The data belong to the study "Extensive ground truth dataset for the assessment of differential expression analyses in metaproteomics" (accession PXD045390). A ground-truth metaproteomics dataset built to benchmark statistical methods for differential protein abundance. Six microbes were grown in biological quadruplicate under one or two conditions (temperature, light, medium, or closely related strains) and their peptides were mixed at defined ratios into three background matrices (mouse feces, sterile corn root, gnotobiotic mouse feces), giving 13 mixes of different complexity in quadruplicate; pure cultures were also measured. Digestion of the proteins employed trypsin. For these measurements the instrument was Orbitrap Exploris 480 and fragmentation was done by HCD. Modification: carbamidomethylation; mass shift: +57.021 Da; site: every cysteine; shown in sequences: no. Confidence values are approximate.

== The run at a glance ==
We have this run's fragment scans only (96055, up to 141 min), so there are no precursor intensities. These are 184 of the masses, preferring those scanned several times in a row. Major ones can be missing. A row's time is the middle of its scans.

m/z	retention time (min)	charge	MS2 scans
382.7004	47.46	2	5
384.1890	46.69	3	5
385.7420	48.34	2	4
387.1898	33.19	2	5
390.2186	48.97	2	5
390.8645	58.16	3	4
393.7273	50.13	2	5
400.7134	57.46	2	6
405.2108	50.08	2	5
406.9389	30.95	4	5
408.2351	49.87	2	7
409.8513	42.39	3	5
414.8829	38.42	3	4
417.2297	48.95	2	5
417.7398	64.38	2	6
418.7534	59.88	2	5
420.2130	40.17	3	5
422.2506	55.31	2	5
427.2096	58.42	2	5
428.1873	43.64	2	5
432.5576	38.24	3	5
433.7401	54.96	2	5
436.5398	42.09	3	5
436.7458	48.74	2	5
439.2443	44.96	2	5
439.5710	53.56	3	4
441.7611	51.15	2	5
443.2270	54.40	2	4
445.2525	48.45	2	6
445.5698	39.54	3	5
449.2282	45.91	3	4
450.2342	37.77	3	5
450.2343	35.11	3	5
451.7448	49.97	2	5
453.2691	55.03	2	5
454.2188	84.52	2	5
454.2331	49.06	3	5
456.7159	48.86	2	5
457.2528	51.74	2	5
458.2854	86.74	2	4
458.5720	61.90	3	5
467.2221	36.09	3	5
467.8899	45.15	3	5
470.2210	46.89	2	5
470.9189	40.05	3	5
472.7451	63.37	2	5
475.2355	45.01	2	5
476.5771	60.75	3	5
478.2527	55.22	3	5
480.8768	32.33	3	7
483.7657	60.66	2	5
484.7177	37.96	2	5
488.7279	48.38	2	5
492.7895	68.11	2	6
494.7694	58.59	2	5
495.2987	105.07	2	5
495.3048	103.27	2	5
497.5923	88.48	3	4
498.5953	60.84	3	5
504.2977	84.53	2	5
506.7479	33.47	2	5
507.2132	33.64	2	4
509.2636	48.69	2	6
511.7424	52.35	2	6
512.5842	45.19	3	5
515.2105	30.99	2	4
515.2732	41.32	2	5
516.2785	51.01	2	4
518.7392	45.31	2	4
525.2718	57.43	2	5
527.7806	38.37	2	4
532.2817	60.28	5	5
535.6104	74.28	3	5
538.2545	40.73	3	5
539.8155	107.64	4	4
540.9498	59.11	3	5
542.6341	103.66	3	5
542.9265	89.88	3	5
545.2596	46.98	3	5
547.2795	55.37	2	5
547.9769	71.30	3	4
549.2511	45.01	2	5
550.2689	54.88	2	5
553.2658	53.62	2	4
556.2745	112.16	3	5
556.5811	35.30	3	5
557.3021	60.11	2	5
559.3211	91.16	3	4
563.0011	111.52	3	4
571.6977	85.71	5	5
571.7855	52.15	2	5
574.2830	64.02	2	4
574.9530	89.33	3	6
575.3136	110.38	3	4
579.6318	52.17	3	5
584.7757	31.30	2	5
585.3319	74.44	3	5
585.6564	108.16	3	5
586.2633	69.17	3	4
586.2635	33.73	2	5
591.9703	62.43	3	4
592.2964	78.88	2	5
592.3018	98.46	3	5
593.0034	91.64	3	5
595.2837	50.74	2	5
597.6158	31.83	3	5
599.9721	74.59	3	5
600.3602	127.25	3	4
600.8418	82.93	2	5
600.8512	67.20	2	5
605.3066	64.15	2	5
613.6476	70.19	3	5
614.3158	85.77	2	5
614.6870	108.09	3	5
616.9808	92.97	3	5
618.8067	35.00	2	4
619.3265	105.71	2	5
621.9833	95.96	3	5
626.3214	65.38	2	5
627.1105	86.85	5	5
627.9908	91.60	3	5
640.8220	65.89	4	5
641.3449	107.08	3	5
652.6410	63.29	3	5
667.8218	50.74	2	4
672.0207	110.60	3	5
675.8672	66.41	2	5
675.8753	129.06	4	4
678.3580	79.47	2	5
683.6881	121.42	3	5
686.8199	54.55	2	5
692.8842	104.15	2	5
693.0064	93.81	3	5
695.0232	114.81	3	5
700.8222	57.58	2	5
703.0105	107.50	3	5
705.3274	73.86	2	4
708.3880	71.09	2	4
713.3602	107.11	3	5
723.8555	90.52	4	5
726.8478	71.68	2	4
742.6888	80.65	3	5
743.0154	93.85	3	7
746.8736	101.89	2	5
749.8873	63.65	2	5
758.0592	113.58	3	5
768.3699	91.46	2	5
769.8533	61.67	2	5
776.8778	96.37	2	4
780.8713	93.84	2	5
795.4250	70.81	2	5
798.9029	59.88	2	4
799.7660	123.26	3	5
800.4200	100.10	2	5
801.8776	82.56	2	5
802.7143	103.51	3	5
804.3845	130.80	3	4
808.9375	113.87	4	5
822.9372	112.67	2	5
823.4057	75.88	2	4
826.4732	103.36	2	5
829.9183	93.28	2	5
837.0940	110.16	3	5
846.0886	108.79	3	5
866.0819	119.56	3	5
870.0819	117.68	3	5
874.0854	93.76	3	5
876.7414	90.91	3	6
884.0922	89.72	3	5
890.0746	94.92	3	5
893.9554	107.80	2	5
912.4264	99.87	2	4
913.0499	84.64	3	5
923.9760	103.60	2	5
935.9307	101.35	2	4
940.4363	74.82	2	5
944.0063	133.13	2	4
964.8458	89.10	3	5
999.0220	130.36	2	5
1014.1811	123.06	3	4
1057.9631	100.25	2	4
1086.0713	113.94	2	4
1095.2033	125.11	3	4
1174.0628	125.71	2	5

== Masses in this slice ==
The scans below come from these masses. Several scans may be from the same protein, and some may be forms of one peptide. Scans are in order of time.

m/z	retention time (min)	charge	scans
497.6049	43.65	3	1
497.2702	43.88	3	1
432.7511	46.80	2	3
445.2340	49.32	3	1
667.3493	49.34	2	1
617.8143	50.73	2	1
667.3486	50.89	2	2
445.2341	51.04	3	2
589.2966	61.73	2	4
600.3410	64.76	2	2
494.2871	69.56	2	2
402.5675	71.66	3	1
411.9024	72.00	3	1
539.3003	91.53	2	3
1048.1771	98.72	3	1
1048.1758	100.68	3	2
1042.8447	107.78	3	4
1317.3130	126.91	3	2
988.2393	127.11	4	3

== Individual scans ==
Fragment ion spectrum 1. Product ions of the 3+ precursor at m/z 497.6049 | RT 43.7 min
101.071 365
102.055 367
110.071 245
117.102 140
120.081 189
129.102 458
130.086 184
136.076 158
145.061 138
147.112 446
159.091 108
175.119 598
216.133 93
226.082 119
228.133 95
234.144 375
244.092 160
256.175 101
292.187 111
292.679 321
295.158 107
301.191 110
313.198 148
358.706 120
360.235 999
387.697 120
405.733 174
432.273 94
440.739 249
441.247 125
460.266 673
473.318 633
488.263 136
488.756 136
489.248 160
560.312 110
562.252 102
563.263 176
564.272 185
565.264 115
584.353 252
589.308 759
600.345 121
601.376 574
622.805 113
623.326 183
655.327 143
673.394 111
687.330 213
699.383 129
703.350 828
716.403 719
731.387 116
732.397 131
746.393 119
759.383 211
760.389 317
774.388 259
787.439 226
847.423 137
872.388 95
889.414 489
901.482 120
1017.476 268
Sequence: RVGFENADQIGKR as its M+1 isotope (confidence 99%)
From: ATP synthase gamma chain (atpG, Q1MAZ1, Rhizobium johnstonii)
Interpreted peaks:
m/z 175.12: y1
m/z 360.24: y3
m/z 473.32: y4
m/z 601.38: y5
m/z 301.19: y5^2
m/z 716.40: y6
m/z 358.71: y6^2
m/z 787.44: y7
m/z 901.48: y8
m/z 256.18: b2
m/z 313.20: b3
m/z 460.27: b4
m/z 589.31: b5
m/z 295.16: b5^2
m/z 703.35: b6
m/z 774.39: b7
m/z 387.70: b7^2
m/z 889.41: b8
m/z 1017.48: b9
m/z 584.35: y5-17
m/z 292.68: y5-17^2
m/z 699.38: y6-17
m/z 120.08: b2-17^2
m/z 872.39: b8-17
m/z 432.27: a4
m/z 746.39: a7
m/z 226.08: int(EN-18)
m/z 244.09: int(EN)
m/z 101.07: immonium Q
m/z 102.06: immonium E

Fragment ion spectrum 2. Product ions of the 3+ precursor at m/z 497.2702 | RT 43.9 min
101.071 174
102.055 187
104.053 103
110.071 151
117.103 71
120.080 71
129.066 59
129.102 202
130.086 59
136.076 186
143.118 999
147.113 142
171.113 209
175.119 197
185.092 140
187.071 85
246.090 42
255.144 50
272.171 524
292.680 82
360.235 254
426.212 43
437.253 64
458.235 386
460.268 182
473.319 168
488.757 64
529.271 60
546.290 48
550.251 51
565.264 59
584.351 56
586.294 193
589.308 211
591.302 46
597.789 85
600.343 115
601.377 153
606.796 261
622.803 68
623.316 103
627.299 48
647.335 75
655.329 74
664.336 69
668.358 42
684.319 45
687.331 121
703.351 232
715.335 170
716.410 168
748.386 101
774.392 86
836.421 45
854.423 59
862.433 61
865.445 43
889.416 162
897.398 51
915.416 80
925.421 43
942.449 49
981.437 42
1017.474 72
Sequence: RVGFENADQIGKR (confidence 90%)
From: ATP synthase gamma chain (atpG, Q1MAZ1, Rhizobium johnstonii)
Interpreted peaks:
m/z 175.12: y1
m/z 360.24: y3
m/z 473.32: y4
m/z 601.38: y5
m/z 716.41: y6
m/z 460.27: b4
m/z 589.31: b5
m/z 703.35: b6
m/z 774.39: b7
m/z 889.42: b8
m/z 1017.47: b9
m/z 584.35: y5-17
m/z 292.68: y5-17^2
m/z 120.08: b2-17^2
m/z 101.07: immonium Q
m/z 102.06: immonium E

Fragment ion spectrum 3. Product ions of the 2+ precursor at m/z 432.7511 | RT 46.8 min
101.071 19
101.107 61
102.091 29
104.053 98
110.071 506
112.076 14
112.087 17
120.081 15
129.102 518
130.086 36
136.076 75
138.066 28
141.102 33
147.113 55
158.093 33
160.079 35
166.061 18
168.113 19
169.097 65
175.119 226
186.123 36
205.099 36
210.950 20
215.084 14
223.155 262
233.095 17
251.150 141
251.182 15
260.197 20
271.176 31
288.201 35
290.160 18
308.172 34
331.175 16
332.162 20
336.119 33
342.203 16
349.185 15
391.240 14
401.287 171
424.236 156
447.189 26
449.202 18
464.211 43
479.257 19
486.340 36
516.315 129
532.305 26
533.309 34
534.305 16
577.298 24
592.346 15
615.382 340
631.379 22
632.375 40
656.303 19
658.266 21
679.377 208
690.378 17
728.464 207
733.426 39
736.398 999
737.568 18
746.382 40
Sequence: KGYDILR (confidence 99%)
From: ATP synthase gamma chain (atpG, Q1MAZ1, Rhizobium johnstonii)
Interpreted peaks:
m/z 175.12: y1
m/z 288.20: y2
m/z 401.29: y3
m/z 516.32: y4
m/z 679.38: y5
m/z 736.40: y6
m/z 186.12: b2
m/z 349.19: b3
m/z 464.21: b4
m/z 577.30: b5
m/z 690.38: b6
m/z 158.09: y1-17
m/z 271.18: y2-17
m/z 168.11: b2-18
m/z 169.10: b2-17
m/z 331.18: b3-18
m/z 332.16: b3-17
m/z 447.19: b4-17
m/z 101.11: a1
m/z 424.24: prec-17^2
m/z 336.12: int(GYD)
m/z 342.20: int(DIL)
m/z 449.20: int(GYDI)
m/z 112.09: immonium R-17
m/z 136.08: immonium Y

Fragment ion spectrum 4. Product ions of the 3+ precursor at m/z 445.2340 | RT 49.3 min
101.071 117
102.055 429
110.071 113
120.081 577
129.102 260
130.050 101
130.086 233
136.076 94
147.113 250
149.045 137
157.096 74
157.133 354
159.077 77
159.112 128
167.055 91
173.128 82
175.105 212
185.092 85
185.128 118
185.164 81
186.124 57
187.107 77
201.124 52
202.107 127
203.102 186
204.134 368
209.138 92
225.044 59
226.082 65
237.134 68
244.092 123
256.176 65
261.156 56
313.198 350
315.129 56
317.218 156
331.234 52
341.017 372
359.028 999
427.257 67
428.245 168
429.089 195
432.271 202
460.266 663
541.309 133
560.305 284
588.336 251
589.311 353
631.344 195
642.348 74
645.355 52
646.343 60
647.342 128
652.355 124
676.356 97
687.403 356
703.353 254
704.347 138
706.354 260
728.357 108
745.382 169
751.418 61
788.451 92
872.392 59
Compared with scan 2, this peptide measures about 156.11 Da lighter. Shared peaks include scan 2's b4, b5 and b6. Moved by the same mass: that scan's y4 to 317.22 (y3 here), y6 to 560.31 (y5 here).
Sequence: RVGFENADQIGK (confidence 99%)
From: ATP synthase gamma chain (atpG, Q1MAZ1, Rhizobium johnstonii)
Interpreted peaks:
m/z 147.11: y1
m/z 204.13: y2
m/z 317.22: y3
m/z 159.11: y3^2
m/z 560.31: y5
m/z 631.34: y6
m/z 745.38: y7
m/z 256.18: b2
m/z 313.20: b3
m/z 460.27: b4
m/z 589.31: b5
m/z 703.35: b6
m/z 129.10: y1-18
m/z 130.09: y1-17
m/z 186.12: y2-18
m/z 187.11: y2-17
m/z 728.36: y7-17
m/z 120.08: b2-17^2
m/z 872.39: b8-17
m/z 432.27: a4
m/z 315.13: int(ENA)
m/z 101.07: immonium Q
m/z 102.06: immonium E
Probable second peptide in the scan: TTVDAAALK/2 at m/z 445.25, with b2 203.10, y3 331.23, y6 588.34, y7 687.40, y8 788.45

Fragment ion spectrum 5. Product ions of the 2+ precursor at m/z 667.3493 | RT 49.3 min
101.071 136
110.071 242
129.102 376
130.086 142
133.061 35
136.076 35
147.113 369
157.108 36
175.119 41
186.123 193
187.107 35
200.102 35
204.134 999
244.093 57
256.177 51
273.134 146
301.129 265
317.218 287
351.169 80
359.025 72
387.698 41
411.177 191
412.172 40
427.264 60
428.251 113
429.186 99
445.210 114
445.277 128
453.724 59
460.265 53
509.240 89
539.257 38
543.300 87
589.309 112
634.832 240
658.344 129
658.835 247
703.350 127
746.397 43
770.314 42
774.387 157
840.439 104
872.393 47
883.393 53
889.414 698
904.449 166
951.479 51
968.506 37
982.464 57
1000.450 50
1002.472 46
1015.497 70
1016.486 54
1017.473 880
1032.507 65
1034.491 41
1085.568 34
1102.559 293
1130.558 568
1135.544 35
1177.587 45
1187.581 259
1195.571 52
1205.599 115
Same neutral mass as scan 4, at another charge and at about the same time. Shared peaks include that scan's b2, b4, b5, b6, y1, y2 and y3.
Sequence: RVGFENADQIGK (confidence 99%)
From: ATP synthase gamma chain (atpG, Q1MAZ1, Rhizobium johnstonii)
Interpreted peaks:
m/z 147.11: y1
m/z 204.13: y2
m/z 317.22: y3
m/z 445.28: y4
m/z 1177.59: y11
m/z 256.18: b2
m/z 460.27: b4
m/z 589.31: b5
m/z 703.35: b6
m/z 774.39: b7
m/z 387.70: b7^2
m/z 889.41: b8
m/z 445.21: b8^2
m/z 1017.47: b9
m/z 509.24: b9^2
m/z 1130.56: b10
m/z 1187.58: b11
m/z 129.10: y1-18
m/z 130.09: y1-17
m/z 186.12: y2-18
m/z 187.11: y2-17
m/z 427.26: y4-18
m/z 428.25: y4-17
m/z 872.39: b8-17
m/z 1000.45: b9-17
m/z 746.40: a7
m/z 1102.56: a10
m/z 658.34: prec-18^2
m/z 658.84: prec-17^2
m/z 244.09: int(EN)
m/z 101.07: immonium Q
Probable second peptide in the scan: HYQPDEIVM[Oxidation]GK/2 at m/z 666.82, with b2 301.13, y3 351.17, b3 429.19, b6 770.31, b7 883.39, y8 904.45, b8 982.46, y9 1032.51, y10 1195.57

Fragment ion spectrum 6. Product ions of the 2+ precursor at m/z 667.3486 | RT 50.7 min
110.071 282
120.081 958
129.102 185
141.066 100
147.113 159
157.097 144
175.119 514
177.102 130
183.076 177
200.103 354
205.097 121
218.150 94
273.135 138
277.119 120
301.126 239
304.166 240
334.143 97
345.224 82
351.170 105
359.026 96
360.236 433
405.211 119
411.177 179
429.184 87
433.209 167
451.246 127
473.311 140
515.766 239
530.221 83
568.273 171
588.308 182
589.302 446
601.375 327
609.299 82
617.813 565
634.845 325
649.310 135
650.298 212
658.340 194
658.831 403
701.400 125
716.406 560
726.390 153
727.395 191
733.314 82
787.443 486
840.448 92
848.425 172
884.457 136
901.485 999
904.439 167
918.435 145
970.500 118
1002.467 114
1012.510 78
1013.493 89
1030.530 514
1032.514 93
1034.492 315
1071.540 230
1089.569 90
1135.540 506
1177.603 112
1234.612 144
Against scan 2, the neutral mass is about 156.11 Da lighter. Shared peaks include that scan's y1, y3, y5 and y6. Shifted by that mass: scan 2's b4 to 304.17 (b3 here), b5 to 433.21 (b4 here), b8 to 733.31 (b7 here).
Sequence: VGFENADQIGKR (confidence 99%)
From: ATP synthase gamma chain (atpG, Q1MAZ1, Rhizobium johnstonii)
Interpreted peaks:
m/z 175.12: y1
m/z 360.24: y3
m/z 601.38: y5
m/z 716.41: y6
m/z 787.44: y7
m/z 901.49: y8
m/z 451.25: y8^2
m/z 1030.53: y9
m/z 515.77: y9^2
m/z 1177.60: y10
m/z 589.30: y10^2
m/z 1234.61: y11
m/z 617.81: y11^2
m/z 157.10: b2
m/z 304.17: b3
m/z 433.21: b4
m/z 733.31: b7
m/z 884.46: y8-17
m/z 1012.51: y9-18
m/z 1013.49: y9-17
m/z 609.30: y11-17^2
m/z 530.22: b5-17
m/z 129.10: a2
m/z 405.21: a4
m/z 658.34: prec-18^2
m/z 658.83: prec-17^2
m/z 177.10: int(GF-28)
m/z 205.10: int(GF)
m/z 277.12: int(FE)
m/z 120.08: immonium F
Probable second peptide in the scan: AQTGEM[Oxidation]IDQGLR/2 at m/z 667.82, with b2 200.10, y3 345.22, y5 588.31, y7 848.43, y9 1034.49, y10 1135.54

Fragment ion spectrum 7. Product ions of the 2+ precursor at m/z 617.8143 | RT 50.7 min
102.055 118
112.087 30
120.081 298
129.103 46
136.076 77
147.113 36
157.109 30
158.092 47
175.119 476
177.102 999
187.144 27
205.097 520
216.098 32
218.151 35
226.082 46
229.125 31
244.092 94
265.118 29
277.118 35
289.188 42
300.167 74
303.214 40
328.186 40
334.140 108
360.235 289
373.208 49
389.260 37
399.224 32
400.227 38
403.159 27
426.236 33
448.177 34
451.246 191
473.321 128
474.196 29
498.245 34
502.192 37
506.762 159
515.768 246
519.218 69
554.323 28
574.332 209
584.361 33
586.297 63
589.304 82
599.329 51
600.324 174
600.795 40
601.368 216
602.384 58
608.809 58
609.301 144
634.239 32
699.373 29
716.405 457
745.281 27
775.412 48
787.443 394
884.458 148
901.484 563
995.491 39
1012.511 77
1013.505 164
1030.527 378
Against scan 6, the neutral mass is about 99.07 Da lighter. Shared peaks include that scan's y3, y6, y7, y8, y8^2, y9, y9^2 and y10^2. Shifted by that mass: scan 6's b3 to 205.10 (b2 here), b4 to 334.14 (b3 here).
Sequence: GFENADQIGKR (confidence 99%)
From: ATP synthase gamma chain (atpG, Q1MAZ1, Rhizobium johnstonii)
Interpreted peaks:
m/z 175.12: y1
m/z 303.21: y2
m/z 360.24: y3
m/z 473.32: y4
m/z 716.41: y6
m/z 787.44: y7
m/z 901.48: y8
m/z 451.25: y8^2
m/z 1030.53: y9
m/z 515.77: y9^2
m/z 589.30: y10^2
m/z 205.10: b2
m/z 334.14: b3
m/z 519.22: b5
m/z 157.11: y1-18
m/z 158.09: y1-17
m/z 699.37: y6-17
m/z 884.46: y8-17
m/z 1012.51: y9-18
m/z 1013.51: y9-17
m/z 506.76: y9-18^2
m/z 502.19: b5-17
m/z 745.28: b7-17
m/z 177.10: a2
m/z 608.81: prec-18^2
m/z 609.30: prec-17^2
m/z 216.10: int(EN-28)
m/z 226.08: int(EN-18)
m/z 244.09: int(EN)
m/z 277.12: int(FE)
m/z 102.06: immonium E
m/z 112.09: immonium R-17
m/z 120.08: immonium F

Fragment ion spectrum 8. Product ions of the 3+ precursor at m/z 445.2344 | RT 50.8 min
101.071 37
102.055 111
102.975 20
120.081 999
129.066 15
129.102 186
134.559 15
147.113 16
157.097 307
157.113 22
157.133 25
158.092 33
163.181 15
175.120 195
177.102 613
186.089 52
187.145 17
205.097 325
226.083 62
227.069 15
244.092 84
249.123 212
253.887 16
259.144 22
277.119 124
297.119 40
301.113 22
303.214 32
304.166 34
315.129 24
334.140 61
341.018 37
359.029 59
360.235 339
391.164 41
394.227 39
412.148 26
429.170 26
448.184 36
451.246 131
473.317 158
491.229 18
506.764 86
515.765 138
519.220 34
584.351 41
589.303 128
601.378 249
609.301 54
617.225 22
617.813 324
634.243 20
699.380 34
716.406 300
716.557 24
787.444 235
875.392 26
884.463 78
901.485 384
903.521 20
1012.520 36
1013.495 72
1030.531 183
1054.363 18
Same neutral mass as scan 6, at another charge and at about the same time. Recurring here: scan 6's y6, y7, y8, y8^2, y9, y9^2, y10^2 and y11^2.
Sequence: VGFENADQIGKR (confidence 99%)
From: ATP synthase gamma chain (atpG, Q1MAZ1, Rhizobium johnstonii)
Interpreted peaks:
m/z 175.12: y1
m/z 303.21: y2
m/z 360.24: y3
m/z 473.32: y4
m/z 601.38: y5
m/z 716.41: y6
m/z 787.44: y7
m/z 394.23: y7^2
m/z 901.49: y8
m/z 451.25: y8^2
m/z 1030.53: y9
m/z 515.77: y9^2
m/z 589.30: y10^2
m/z 617.81: y11^2
m/z 157.10: b2
m/z 304.17: b3
m/z 158.09: y1-17
m/z 584.35: y5-17
m/z 699.38: y6-17
m/z 884.46: y8-17
m/z 1012.52: y9-18
m/z 1013.50: y9-17
m/z 506.76: y9-18^2
m/z 609.30: y11-17^2
m/z 129.10: a2
m/z 177.10: int(GF-28)
m/z 186.09: int(NA)
m/z 205.10: int(GF)
m/z 226.08: int(EN-18)
m/z 244.09: int(EN)
m/z 249.12: int(FE-28)
m/z 277.12: int(FE)
m/z 297.12: int(ENA-18)
m/z 301.11: int(NAD)
m/z 315.13: int(ENA)
m/z 334.14: int(GFE)
m/z 391.16: int(FEN)
m/z 429.17: int(NADQ)
m/z 448.18: int(GFEN)
m/z 101.07: immonium Q
m/z 102.06: immonium E
m/z 120.08: immonium F

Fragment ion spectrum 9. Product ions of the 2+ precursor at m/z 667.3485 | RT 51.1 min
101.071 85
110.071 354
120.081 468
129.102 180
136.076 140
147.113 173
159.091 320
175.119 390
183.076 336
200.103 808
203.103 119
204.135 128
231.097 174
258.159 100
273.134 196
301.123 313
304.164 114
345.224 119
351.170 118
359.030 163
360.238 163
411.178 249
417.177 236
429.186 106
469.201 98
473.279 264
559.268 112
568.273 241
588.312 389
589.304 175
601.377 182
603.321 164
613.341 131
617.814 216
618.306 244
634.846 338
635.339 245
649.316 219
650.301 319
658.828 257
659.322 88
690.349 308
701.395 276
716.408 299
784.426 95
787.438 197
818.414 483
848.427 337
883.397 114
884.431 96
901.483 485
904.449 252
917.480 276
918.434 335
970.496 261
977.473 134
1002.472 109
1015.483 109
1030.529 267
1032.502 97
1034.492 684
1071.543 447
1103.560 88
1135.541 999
The same precursor as scan 6 and at about the same time. Recurring here: scan 6's y3, y5, y6, y7, y8, y9, y10^2 and y11^2.
Sequence: VGFENADQIGKR (confidence 99%)
From: ATP synthase gamma chain (atpG, Q1MAZ1, Rhizobium johnstonii)
Interpreted peaks:
m/z 175.12: y1
m/z 360.24: y3
m/z 601.38: y5
m/z 716.41: y6
m/z 787.44: y7
m/z 901.48: y8
m/z 1030.53: y9
m/z 589.30: y10^2
m/z 617.81: y11^2
m/z 304.16: b3
m/z 129.10: a2
m/z 658.83: prec-17^2
m/z 101.07: immonium Q
m/z 120.08: immonium F
Probable second peptide in the scan: AQTGEM[Oxidation]IDQGLR/2 at m/z 667.82, with b2 200.10, y3 345.22, y5 588.31, y6 701.40, y7 848.43, y8 977.47, y9 1034.49, y10 1135.54

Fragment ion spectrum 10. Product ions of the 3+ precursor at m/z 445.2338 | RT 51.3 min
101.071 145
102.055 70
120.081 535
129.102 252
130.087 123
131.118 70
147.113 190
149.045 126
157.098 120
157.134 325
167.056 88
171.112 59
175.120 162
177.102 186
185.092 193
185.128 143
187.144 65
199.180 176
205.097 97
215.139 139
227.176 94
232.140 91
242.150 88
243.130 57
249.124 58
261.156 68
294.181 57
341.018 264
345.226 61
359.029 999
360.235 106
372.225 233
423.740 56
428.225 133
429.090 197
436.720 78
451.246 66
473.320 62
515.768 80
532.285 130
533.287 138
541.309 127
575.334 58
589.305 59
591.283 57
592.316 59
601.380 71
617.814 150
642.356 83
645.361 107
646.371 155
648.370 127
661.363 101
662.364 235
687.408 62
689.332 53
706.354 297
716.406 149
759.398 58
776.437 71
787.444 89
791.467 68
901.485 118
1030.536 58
Same precursor as scan 8 and at about the same time. Shared peaks include that scan's y6, y7, y8, y8^2, y9, y9^2, y10^2 and y11^2.
Sequence: VGFENADQIGKR (confidence 99%)
From: ATP synthase gamma chain (atpG, Q1MAZ1, Rhizobium johnstonii)
Interpreted peaks:
m/z 175.12: y1
m/z 360.24: y3
m/z 473.32: y4
m/z 601.38: y5
m/z 716.41: y6
m/z 787.44: y7
m/z 901.49: y8
m/z 451.25: y8^2
m/z 1030.54: y9
m/z 515.77: y9^2
m/z 589.31: y10^2
m/z 617.81: y11^2
m/z 157.10: b2
m/z 129.10: a2
m/z 101.07: immonium Q
m/z 102.06: immonium E
m/z 120.08: immonium F

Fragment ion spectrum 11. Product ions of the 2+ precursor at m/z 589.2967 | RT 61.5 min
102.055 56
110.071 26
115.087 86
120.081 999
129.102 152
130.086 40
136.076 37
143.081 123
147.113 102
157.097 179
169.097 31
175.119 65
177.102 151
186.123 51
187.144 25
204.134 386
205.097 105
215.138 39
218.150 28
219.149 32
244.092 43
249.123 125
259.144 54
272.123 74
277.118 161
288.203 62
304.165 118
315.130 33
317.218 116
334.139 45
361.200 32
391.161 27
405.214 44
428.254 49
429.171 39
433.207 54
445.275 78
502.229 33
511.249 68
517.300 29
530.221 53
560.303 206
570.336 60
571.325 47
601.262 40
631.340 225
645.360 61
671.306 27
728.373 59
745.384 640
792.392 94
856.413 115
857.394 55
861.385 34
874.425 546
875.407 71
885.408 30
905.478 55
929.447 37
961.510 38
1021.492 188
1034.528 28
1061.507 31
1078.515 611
Against scan 10, this peptide measures about 156.10 Da lighter. Recurring here: that scan's b2. Moved by the same mass: that scan's y3 to 204.13 (y2 here), y4 to 317.22 (y3 here), y5 to 445.28 (y4 here), y6 to 560.30 (y5 here), y7 to 631.34 (y6 here).
Sequence: VGFENADQIGK (confidence 99%)
From: ATP synthase gamma chain (atpG, Q1MAZ1, Rhizobium johnstonii)
Interpreted peaks:
m/z 147.11: y1
m/z 204.13: y2
m/z 317.22: y3
m/z 445.28: y4
m/z 560.30: y5
m/z 631.34: y6
m/z 745.38: y7
m/z 874.43: y8
m/z 1021.49: y9
m/z 511.25: y9^2
m/z 1078.52: y10
m/z 157.10: b2
m/z 304.17: b3
m/z 433.21: b4
m/z 130.09: y1-17
m/z 186.12: y2-18
m/z 428.25: y4-17
m/z 856.41: y8-18
m/z 857.39: y8-17
m/z 530.22: b5-17
m/z 601.26: b6-17
m/z 129.10: a2
m/z 405.21: a4
m/z 177.10: int(GF-28)
m/z 205.10: int(GF)
m/z 244.09: int(EN)
m/z 249.12: int(FE-28)
m/z 277.12: int(FE)
m/z 315.13: int(ENA)
m/z 334.14: int(GFE)
m/z 391.16: int(FEN)
m/z 429.17: int(NADQ)
m/z 102.06: immonium E
m/z 120.08: immonium F
Probable second peptide in the scan: AAELM[Oxidation]QADLAK/2 at m/z 588.80, with b2 143.08, y2 218.15, b3 272.12, y5 517.30, y6 645.36, y7 792.39, y8 905.48

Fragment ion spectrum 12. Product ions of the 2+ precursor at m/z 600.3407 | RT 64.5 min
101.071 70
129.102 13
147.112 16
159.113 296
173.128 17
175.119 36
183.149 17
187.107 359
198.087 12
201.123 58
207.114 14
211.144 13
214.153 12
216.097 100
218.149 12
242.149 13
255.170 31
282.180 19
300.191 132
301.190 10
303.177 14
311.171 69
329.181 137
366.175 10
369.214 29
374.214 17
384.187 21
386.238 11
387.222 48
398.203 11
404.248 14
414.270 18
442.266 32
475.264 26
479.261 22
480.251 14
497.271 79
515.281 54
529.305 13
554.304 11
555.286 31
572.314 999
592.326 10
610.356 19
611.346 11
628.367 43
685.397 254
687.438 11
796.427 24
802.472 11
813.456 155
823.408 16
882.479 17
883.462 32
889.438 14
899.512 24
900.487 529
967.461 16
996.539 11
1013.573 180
Sequence: SVISQIPTAQR (confidence 99%)
From: ATP synthase gamma chain (atpG, Q1MAZ1, Rhizobium johnstonii)
Interpreted peaks:
m/z 175.12: y1
m/z 303.18: y2
m/z 374.21: y3
m/z 475.26: y4
m/z 572.31: y5
m/z 685.40: y6
m/z 813.46: y7
m/z 900.49: y8
m/z 1013.57: y9
m/z 187.11: b2
m/z 300.19: b3
m/z 387.22: b4
m/z 515.28: b5
m/z 628.37: b6
m/z 554.30: y5-18
m/z 555.29: y5-17
m/z 796.43: y7-17
m/z 882.48: y8-18
m/z 883.46: y8-17
m/z 996.54: y9-17
m/z 282.18: b3-18
m/z 369.21: b4-18
m/z 497.27: b5-18
m/z 610.36: b6-18
m/z 159.11: a2
m/z 173.13: int(IS-28)
m/z 183.15: int(IP-28)
m/z 198.09: int(SQ-18)
m/z 201.12: int(IS)
m/z 211.14: int(IP)
m/z 214.15: int(QI-28)
m/z 216.10: int(SQ)
m/z 242.15: int(QI)
m/z 311.17: int(ISQ-18)
m/z 329.18: int(ISQ)
m/z 398.20: int(PTAQ)
m/z 442.27: int(ISQI)
m/z 101.07: immonium Q

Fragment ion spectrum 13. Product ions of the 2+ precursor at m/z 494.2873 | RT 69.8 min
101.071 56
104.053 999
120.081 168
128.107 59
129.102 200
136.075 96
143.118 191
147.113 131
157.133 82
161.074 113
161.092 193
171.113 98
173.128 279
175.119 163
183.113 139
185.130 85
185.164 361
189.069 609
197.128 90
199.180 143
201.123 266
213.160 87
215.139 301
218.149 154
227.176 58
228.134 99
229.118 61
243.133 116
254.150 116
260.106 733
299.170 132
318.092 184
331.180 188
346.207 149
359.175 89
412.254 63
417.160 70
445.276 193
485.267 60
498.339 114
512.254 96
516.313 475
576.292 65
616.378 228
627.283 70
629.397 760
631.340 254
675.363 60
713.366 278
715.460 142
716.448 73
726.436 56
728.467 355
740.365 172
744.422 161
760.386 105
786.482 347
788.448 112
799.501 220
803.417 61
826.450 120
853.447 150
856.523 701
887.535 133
Sequence: MGAVLANIAK (confidence 99%)
From: ATP synthase gamma chain (atpG, Q1MAZ1, Rhizobium johnstonii)
Interpreted peaks:
m/z 147.11: y1
m/z 218.15: y2
m/z 445.28: y4
m/z 516.31: y5
m/z 629.40: y6
m/z 728.47: y7
m/z 799.50: y8
m/z 856.52: y9
m/z 189.07: b2
m/z 260.11: b3
m/z 359.18: b4
m/z 129.10: y1-18
m/z 201.12: y2-17
m/z 161.07: a2
m/z 331.18: a4
m/z 143.12: int(AV-28)
m/z 157.13: int(LA-28)
m/z 171.11: int(AV)
m/z 185.13: int(LA)
m/z 228.13: int(NI)
m/z 299.17: int(LAN)
m/z 412.25: int(LANI)
m/z 104.05: immonium M
Probable second peptide in the scan: VISDDVILDHAER/3 at m/z 494.59, with y1 175.12, b2 213.16, y4 512.25, y5 627.28, y6 740.37, y7 853.45

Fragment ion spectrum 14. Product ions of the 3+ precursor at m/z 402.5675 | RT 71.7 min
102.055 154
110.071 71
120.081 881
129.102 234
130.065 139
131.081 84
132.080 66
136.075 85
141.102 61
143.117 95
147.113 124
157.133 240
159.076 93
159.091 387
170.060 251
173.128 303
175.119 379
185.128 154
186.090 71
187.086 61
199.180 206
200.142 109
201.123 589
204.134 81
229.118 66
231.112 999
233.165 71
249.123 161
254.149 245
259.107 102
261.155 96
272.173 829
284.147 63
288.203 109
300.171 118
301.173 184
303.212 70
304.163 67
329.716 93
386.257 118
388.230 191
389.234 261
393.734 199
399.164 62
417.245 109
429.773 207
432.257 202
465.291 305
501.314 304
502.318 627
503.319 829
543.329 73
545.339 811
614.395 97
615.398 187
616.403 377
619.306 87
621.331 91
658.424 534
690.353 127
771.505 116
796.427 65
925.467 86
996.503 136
Sequence: EFASLIIERK (confidence 99%)
From: ATP synthase gamma chain (atpG, Q1MAZ1, Rhizobium johnstonii)
Interpreted peaks:
m/z 147.11: y1
m/z 303.21: y2
m/z 432.26: y3
m/z 545.34: y4
m/z 658.42: y5
m/z 329.72: y5^2
m/z 771.51: y6
m/z 386.26: y6^2
m/z 429.77: y7^2
m/z 465.29: y8^2
m/z 129.10: y1-18
m/z 259.11: b2-18
m/z 102.06: a1
m/z 249.12: a2
m/z 120.08: immonium F

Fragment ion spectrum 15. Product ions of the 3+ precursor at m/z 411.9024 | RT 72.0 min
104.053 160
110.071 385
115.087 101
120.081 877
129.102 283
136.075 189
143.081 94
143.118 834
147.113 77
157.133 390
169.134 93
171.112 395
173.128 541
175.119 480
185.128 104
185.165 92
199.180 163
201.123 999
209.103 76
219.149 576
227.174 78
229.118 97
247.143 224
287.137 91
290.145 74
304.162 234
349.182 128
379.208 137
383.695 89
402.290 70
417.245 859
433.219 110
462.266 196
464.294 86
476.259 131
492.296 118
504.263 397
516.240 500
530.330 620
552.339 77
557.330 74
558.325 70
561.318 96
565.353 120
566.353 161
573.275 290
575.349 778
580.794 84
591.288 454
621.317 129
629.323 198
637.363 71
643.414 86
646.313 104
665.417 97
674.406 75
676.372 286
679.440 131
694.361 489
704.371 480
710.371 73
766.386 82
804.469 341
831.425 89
Sequence: REFASLIIER (confidence 99%)
From: ATP synthase gamma chain (atpG, Q1MAZ1, Rhizobium johnstonii)
Interpreted peaks:
m/z 175.12: y1
m/z 304.16: y2
m/z 417.25: y3
m/z 530.33: y4
m/z 643.41: y5
m/z 433.22: b3
m/z 591.29: b5
m/z 704.37: b6
m/z 287.14: y2-17
m/z 573.28: b5-18
m/z 676.37: a6
m/z 120.08: immonium F

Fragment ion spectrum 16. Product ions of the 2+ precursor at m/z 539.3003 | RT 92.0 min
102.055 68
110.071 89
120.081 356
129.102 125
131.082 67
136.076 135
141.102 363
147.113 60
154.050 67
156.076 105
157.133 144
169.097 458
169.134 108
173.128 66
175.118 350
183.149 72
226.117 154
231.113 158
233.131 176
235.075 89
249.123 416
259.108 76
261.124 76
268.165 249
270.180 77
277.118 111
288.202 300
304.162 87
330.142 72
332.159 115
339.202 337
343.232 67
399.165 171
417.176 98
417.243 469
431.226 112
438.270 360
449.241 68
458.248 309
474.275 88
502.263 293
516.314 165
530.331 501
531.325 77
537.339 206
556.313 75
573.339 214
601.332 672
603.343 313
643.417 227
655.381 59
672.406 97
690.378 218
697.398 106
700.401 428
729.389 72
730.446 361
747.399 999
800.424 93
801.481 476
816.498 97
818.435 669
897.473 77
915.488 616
Compared with scan 14, the neutral mass is about 128.09 Da lighter. Moved by the same mass: that scan's y2 to 175.12 (y1 here), y3 to 304.16 (y2 here), y4 to 417.24 (y3 here), y5 to 530.33 (y4 here), y6 to 643.42 (y5 here).
Sequence: EFASLIIER (confidence 99%)
From: ATP synthase gamma chain (atpG, Q1MAZ1, Rhizobium johnstonii)
Interpreted peaks:
m/z 175.12: y1
m/z 304.16: y2
m/z 417.24: y3
m/z 530.33: y4
m/z 643.42: y5
m/z 730.45: y6
m/z 801.48: y7
m/z 277.12: b2
m/z 259.11: b2-18
m/z 330.14: b3-18
m/z 417.18: b4-18
m/z 102.06: a1
m/z 249.12: a2
m/z 120.08: immonium F
Probable second peptide in the scan: YPAVAVVPAGSSVEIR/3 at m/z 538.97, with b2 261.12, y2 288.20, b3 332.16, b4 431.23, b5 502.26, y4 516.31, b6 601.33, y5 603.34, y6 690.38, b7 700.40, y7 747.40, y8 818.44, y9 915.49

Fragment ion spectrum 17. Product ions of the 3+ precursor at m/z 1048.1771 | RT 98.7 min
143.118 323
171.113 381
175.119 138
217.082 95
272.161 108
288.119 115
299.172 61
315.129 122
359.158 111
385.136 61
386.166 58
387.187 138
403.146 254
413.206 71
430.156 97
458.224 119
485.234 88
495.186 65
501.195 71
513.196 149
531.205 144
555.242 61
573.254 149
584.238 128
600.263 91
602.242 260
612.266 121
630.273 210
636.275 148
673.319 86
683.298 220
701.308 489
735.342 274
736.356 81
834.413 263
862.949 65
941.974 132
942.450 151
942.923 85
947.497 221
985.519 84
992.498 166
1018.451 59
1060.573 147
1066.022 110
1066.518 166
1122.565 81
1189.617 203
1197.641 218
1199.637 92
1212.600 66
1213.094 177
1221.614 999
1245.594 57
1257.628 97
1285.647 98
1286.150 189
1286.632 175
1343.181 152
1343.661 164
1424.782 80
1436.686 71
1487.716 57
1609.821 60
Sequence: AVTDADGAPTLM[Oxidation]TGTGQDQVHLLVVCTAER (confidence 99%)
From: ATP synthase gamma chain (atpG, Q1MAZ1, Rhizobium johnstonii)
Interpreted peaks:
m/z 175.12: y1
m/z 636.28: y5
m/z 735.34: y6
m/z 834.41: y7
m/z 947.50: y8
m/z 1060.57: y9
m/z 1197.64: y10
m/z 1424.78: y12
m/z 862.95: y15^2
m/z 941.97: y17^2
m/z 992.50: y18^2
m/z 1066.02: y19^2
m/z 1122.57: y20^2
m/z 1221.61: y22^2
m/z 1285.65: y24^2
m/z 171.11: b2
m/z 272.16: b3
m/z 387.19: b4
m/z 458.22: b5
m/z 573.25: b6
m/z 630.27: b7
m/z 701.31: b8
m/z 1189.62: y22-64^2
m/z 1212.60: y22-18^2
m/z 1213.09: y22-17^2
m/z 555.24: b6-18
m/z 612.27: b7-18
m/z 683.30: b8-18
m/z 143.12: a2
m/z 673.32: a8
m/z 217.08: int(TD)
m/z 288.12: int(TDA)
m/z 315.13: int(ADGA)
m/z 403.15: int(TDAD)
m/z 1066.52: y19^2 M+1
m/z 1286.15: y24^2 M+1

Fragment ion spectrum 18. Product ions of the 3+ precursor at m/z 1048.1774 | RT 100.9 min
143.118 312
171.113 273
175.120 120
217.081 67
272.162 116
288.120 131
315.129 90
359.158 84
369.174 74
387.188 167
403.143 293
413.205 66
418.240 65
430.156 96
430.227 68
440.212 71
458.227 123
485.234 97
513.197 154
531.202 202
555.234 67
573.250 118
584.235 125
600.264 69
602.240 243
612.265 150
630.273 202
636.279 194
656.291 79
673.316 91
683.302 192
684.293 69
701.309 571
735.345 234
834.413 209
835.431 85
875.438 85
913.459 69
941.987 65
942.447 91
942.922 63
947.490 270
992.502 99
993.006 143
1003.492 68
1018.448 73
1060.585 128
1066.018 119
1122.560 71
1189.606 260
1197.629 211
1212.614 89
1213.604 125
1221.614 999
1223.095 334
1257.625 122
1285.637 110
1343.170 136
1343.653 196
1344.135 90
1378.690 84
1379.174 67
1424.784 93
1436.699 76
Same precursor as scan 17, but 2 min later. Shared peaks include scan 17's y10, y12, y17^2, y18^2, y19^2, y20^2, y22^2 and y24^2.
Sequence: AVTDADGAPTLM[Oxidation]TGTGQDQVHLLVVCTAER (confidence 99%)
From: ATP synthase gamma chain (atpG, Q1MAZ1, Rhizobium johnstonii)
Interpreted peaks:
m/z 175.12: y1
m/z 636.28: y5
m/z 735.35: y6
m/z 834.41: y7
m/z 947.49: y8
m/z 1060.59: y9
m/z 1197.63: y10
m/z 1424.78: y12
m/z 913.46: y16^2
m/z 941.99: y17^2
m/z 992.50: y18^2
m/z 1066.02: y19^2
m/z 1122.56: y20^2
m/z 1221.61: y22^2
m/z 1285.64: y24^2
m/z 1343.17: y25^2
m/z 1378.69: y26^2
m/z 171.11: b2
m/z 272.16: b3
m/z 387.19: b4
m/z 458.23: b5
m/z 573.25: b6
m/z 630.27: b7
m/z 701.31: b8
m/z 1189.61: y22-64^2
m/z 1212.61: y22-18^2
m/z 369.17: b4-18
m/z 440.21: b5-18
m/z 555.23: b6-18
m/z 612.27: b7-18
m/z 683.30: b8-18
m/z 143.12: a2
m/z 430.23: a5
m/z 673.32: a8
m/z 217.08: int(TD)
m/z 288.12: int(TDA)
m/z 315.13: int(ADGA)
m/z 993.01: y18^2 M+1

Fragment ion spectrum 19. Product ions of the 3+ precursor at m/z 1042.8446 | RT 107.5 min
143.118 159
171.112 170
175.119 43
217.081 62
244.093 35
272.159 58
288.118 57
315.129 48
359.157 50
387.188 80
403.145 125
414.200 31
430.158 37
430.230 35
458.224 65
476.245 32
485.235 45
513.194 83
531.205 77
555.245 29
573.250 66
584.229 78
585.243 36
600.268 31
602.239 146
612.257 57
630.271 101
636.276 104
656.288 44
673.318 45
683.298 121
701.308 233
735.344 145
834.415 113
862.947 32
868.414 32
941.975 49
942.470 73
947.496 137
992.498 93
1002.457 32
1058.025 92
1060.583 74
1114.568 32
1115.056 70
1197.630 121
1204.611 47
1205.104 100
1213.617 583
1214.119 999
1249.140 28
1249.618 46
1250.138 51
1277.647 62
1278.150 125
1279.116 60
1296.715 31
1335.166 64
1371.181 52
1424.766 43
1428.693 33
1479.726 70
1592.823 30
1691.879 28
Against scan 17, this peptide measures about 16.00 Da lighter. Shared peaks include that scan's y7, y8, y9, y10, y12, y15^2, y17^2 and y18^2. Moved by the same mass, divided by the ion's charge: scan 17's y19^2 to 1058.03, y20^2 to 1114.57, y22^2 to 1213.62, y24^2 to 1277.65.
Sequence: AVTDADGAPTLMTGTGQDQVHLLVVCTAER (confidence 99%)
From: ATP synthase gamma chain (atpG, Q1MAZ1, Rhizobium johnstonii)
Interpreted peaks:
m/z 175.12: y1
m/z 476.25: y4
m/z 636.28: y5
m/z 735.34: y6
m/z 834.42: y7
m/z 947.50: y8
m/z 1060.58: y9
m/z 1197.63: y10
m/z 1296.72: y11
m/z 1424.77: y12
m/z 862.95: y15^2
m/z 941.98: y17^2
m/z 992.50: y18^2
m/z 1058.03: y19^2
m/z 1114.57: y20^2
m/z 1213.62: y22^2
m/z 1249.14: y23^2
m/z 1277.65: y24^2
m/z 1335.17: y25^2
m/z 171.11: b2
m/z 272.16: b3
m/z 387.19: b4
m/z 458.22: b5
m/z 573.25: b6
m/z 630.27: b7
m/z 701.31: b8
m/z 1204.61: y22-18^2
m/z 1205.10: y22-17^2
m/z 555.25: b6-18
m/z 612.26: b7-18
m/z 683.30: b8-18
m/z 143.12: a2
m/z 430.23: a5
m/z 673.32: a8
m/z 217.08: int(TD)
m/z 244.09: int(QD)
m/z 288.12: int(TDA)
m/z 315.13: int(ADGA)
m/z 403.15: int(TDAD)
m/z 942.47: y17^2 M+1
m/z 1214.12: y22^2 M+1
m/z 1278.15: y24^2 M+1

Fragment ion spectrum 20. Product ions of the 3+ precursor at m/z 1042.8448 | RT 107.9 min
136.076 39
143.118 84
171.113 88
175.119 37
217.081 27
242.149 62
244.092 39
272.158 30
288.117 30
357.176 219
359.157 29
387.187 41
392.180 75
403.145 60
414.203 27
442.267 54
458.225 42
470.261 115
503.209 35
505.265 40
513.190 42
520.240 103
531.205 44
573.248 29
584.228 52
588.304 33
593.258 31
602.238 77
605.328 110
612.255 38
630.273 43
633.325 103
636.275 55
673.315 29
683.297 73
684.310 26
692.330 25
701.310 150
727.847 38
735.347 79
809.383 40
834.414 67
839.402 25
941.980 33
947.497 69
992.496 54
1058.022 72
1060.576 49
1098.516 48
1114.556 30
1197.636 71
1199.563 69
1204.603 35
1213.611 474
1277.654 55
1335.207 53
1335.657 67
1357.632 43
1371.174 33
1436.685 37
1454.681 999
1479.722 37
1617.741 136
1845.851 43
The same precursor as scan 19 and at about the same time. Shared peaks include scan 19's y9, y10, y17^2, y18^2, y19^2, y20^2, y22^2 and y24^2.
Sequence: AVTDADGAPTLMTGTGQDQVHLLVVCTAER (confidence 99%)
From: ATP synthase gamma chain (atpG, Q1MAZ1, Rhizobium johnstonii)
Interpreted peaks:
m/z 175.12: y1
m/z 636.28: y5
m/z 735.35: y6
m/z 834.41: y7
m/z 947.50: y8
m/z 1060.58: y9
m/z 1197.64: y10
m/z 941.98: y17^2
m/z 992.50: y18^2
m/z 1058.02: y19^2
m/z 1114.56: y20^2
m/z 1213.61: y22^2
m/z 1277.65: y24^2
m/z 171.11: b2
m/z 272.16: b3
m/z 387.19: b4
m/z 458.23: b5
m/z 573.25: b6
m/z 630.27: b7
m/z 701.31: b8
m/z 1204.60: y22-18^2
m/z 612.26: b7-18
m/z 683.30: b8-18
m/z 143.12: a2
m/z 673.32: a8
m/z 244.09: int(ADG)
m/z 288.12: int(TDA)
m/z 403.15: int(TDAD)

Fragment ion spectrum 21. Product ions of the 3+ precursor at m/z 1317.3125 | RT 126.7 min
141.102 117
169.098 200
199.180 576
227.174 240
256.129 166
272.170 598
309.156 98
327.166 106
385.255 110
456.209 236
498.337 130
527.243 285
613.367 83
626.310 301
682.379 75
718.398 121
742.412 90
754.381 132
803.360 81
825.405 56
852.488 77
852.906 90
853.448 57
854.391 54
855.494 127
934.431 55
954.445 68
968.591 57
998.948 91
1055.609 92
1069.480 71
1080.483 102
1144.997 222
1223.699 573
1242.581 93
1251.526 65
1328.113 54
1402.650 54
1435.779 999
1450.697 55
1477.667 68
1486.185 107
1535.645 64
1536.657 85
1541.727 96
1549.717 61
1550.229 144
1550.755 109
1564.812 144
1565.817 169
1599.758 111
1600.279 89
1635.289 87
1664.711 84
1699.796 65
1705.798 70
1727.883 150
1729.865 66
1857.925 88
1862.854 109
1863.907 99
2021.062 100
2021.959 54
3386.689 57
Sequence: LIPASAEAVQAEDAEHAGAVYEYEPDPASILEDLIPR (confidence 90%)
From: ATP synthase gamma chain (atpG, Q1MAZ1, Rhizobium johnstonii)
Interpreted peaks:
m/z 272.17: y2
m/z 385.26: y3
m/z 498.34: y4
m/z 613.37: y5
m/z 742.41: y6
m/z 855.49: y7
m/z 968.59: y8
m/z 1055.61: y9
m/z 1223.70: y11
m/z 1435.78: y13
m/z 718.40: y13^2
m/z 1564.81: y14
m/z 1727.88: y15
m/z 1549.72: y28^2
m/z 227.17: b2
m/z 682.38: b7
m/z 852.49: b9
m/z 199.18: a2
m/z 141.10: int(PA-28)
m/z 169.10: int(PA)
m/z 256.13: int(PAS)
m/z 327.17: int(PASA)
m/z 456.21: int(PASAE)
m/z 527.24: int(PASAEA)
m/z 1550.23: y28^2 M+1
m/z 1565.82: y14 M+1

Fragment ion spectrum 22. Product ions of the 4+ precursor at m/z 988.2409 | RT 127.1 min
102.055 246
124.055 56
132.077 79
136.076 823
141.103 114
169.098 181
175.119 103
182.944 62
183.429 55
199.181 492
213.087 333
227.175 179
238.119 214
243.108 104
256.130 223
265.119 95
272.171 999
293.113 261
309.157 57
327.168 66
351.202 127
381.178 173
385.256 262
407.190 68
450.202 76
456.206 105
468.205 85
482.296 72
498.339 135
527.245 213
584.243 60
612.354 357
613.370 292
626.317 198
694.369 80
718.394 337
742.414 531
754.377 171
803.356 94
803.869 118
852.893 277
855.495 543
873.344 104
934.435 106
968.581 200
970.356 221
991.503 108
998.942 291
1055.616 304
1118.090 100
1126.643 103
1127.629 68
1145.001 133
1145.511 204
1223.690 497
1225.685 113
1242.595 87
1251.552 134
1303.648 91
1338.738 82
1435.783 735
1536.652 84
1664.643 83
The same neutral mass as scan 21, at another charge and at about the same time. Recurring here: scan 21's y5, y6, y7, y8, y9, y11, y13 and y13^2.
Sequence: LIPASAEAVQAEDAEHAGAVYEYEPDPASILEDLIPR (confidence 90%)
From: ATP synthase gamma chain (atpG, Q1MAZ1, Rhizobium johnstonii)
Interpreted peaks:
m/z 175.12: y1
m/z 272.17: y2
m/z 385.26: y3
m/z 498.34: y4
m/z 613.37: y5
m/z 742.41: y6
m/z 855.50: y7
m/z 968.58: y8
m/z 1055.62: y9
m/z 1126.64: y10
m/z 1223.69: y11
m/z 612.35: y11^2
m/z 1338.74: y12
m/z 1435.78: y13
m/z 718.39: y13^2
m/z 227.18: b2
m/z 482.30: b5
m/z 199.18: a2
m/z 141.10: int(PA-28)
m/z 169.10: int(PA)
m/z 213.09: int(PD)
m/z 238.12: int(PAS-18)
m/z 256.13: int(PAS)
m/z 265.12: int(YE-28)
m/z 293.11: int(YE)
m/z 327.17: int(PASA)
m/z 381.18: int(PDPA)
m/z 456.21: int(PASAE)
m/z 527.25: int(PASAEA)
m/z 102.06: immonium E
m/z 136.08: immonium Y

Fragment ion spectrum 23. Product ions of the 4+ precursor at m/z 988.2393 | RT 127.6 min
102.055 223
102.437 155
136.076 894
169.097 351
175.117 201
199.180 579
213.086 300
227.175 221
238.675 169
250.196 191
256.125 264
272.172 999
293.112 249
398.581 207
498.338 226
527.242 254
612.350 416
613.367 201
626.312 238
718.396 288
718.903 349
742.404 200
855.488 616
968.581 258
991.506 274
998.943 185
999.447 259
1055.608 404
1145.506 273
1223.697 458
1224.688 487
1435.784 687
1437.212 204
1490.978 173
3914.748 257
Same precursor as scan 22. Shared peaks include that scan's y6, y7, y8, y9, y11, y11^2, y13 and y13^2.
Sequence: LIPASAEAVQAEDAEHAGAVYEYEPDPASILEDLIPR (confidence 90%)
From: ATP synthase gamma chain (atpG, Q1MAZ1, Rhizobium johnstonii)
Interpreted peaks:
m/z 175.12: y1
m/z 272.17: y2
m/z 498.34: y4
m/z 613.37: y5
m/z 742.40: y6
m/z 855.49: y7
m/z 968.58: y8
m/z 1055.61: y9
m/z 1223.70: y11
m/z 612.35: y11^2
m/z 1435.78: y13
m/z 718.40: y13^2
m/z 227.18: b2
m/z 199.18: a2
m/z 169.10: int(PA)
m/z 213.09: int(PD)
m/z 293.11: int(YE)
m/z 527.24: int(PASAEA)
m/z 102.06: immonium E
m/z 136.08: immonium Y
m/z 718.90: y13^2 M+1

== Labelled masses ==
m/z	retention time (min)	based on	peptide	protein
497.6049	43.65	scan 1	RVGFENADQIGKR as its M+1 isotope	atpG
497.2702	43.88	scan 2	RVGFENADQIGKR	atpG
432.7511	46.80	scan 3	KGYDILR	atpG
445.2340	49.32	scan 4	RVGFENADQIGK	atpG
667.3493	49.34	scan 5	RVGFENADQIGK	atpG
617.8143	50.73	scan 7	GFENADQIGKR	atpG
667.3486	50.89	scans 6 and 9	VGFENADQIGKR	atpG
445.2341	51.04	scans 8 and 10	VGFENADQIGKR	atpG
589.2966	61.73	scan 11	VGFENADQIGK	atpG
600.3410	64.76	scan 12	SVISQIPTAQR	atpG
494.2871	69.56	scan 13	MGAVLANIAK	atpG
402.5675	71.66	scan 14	EFASLIIERK	atpG
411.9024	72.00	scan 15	REFASLIIER	atpG
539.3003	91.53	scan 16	EFASLIIER	atpG
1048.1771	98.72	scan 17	AVTDADGAPTLM[Oxidation]TGTGQDQVHLLVVCTAER	atpG
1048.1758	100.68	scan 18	AVTDADGAPTLM[Oxidation]TGTGQDQVHLLVVCTAER	atpG
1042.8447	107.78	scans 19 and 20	AVTDADGAPTLMTGTGQDQVHLLVVCTAER	atpG
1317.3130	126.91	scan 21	LIPASAEAVQAEDAEHAGAVYEYEPDPASILEDLIPR	atpG
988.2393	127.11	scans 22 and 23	LIPASAEAVQAEDAEHAGAVYEYEPDPASILEDLIPR	atpG

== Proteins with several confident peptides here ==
- Scans 1, 2, 3, 4, 5, 6, 7, 8, 9, 10, 11, 12, 13, 14, 15, 16, 17, 18, 19, 20, 21, 22 and 23: 13 peptides of ATP synthase gamma chain (atpG, Q1MAZ1, Rhizobium johnstonii). These scans cover residues 49-88, 124-141, 148-160 and 182-229 of its 294 residues.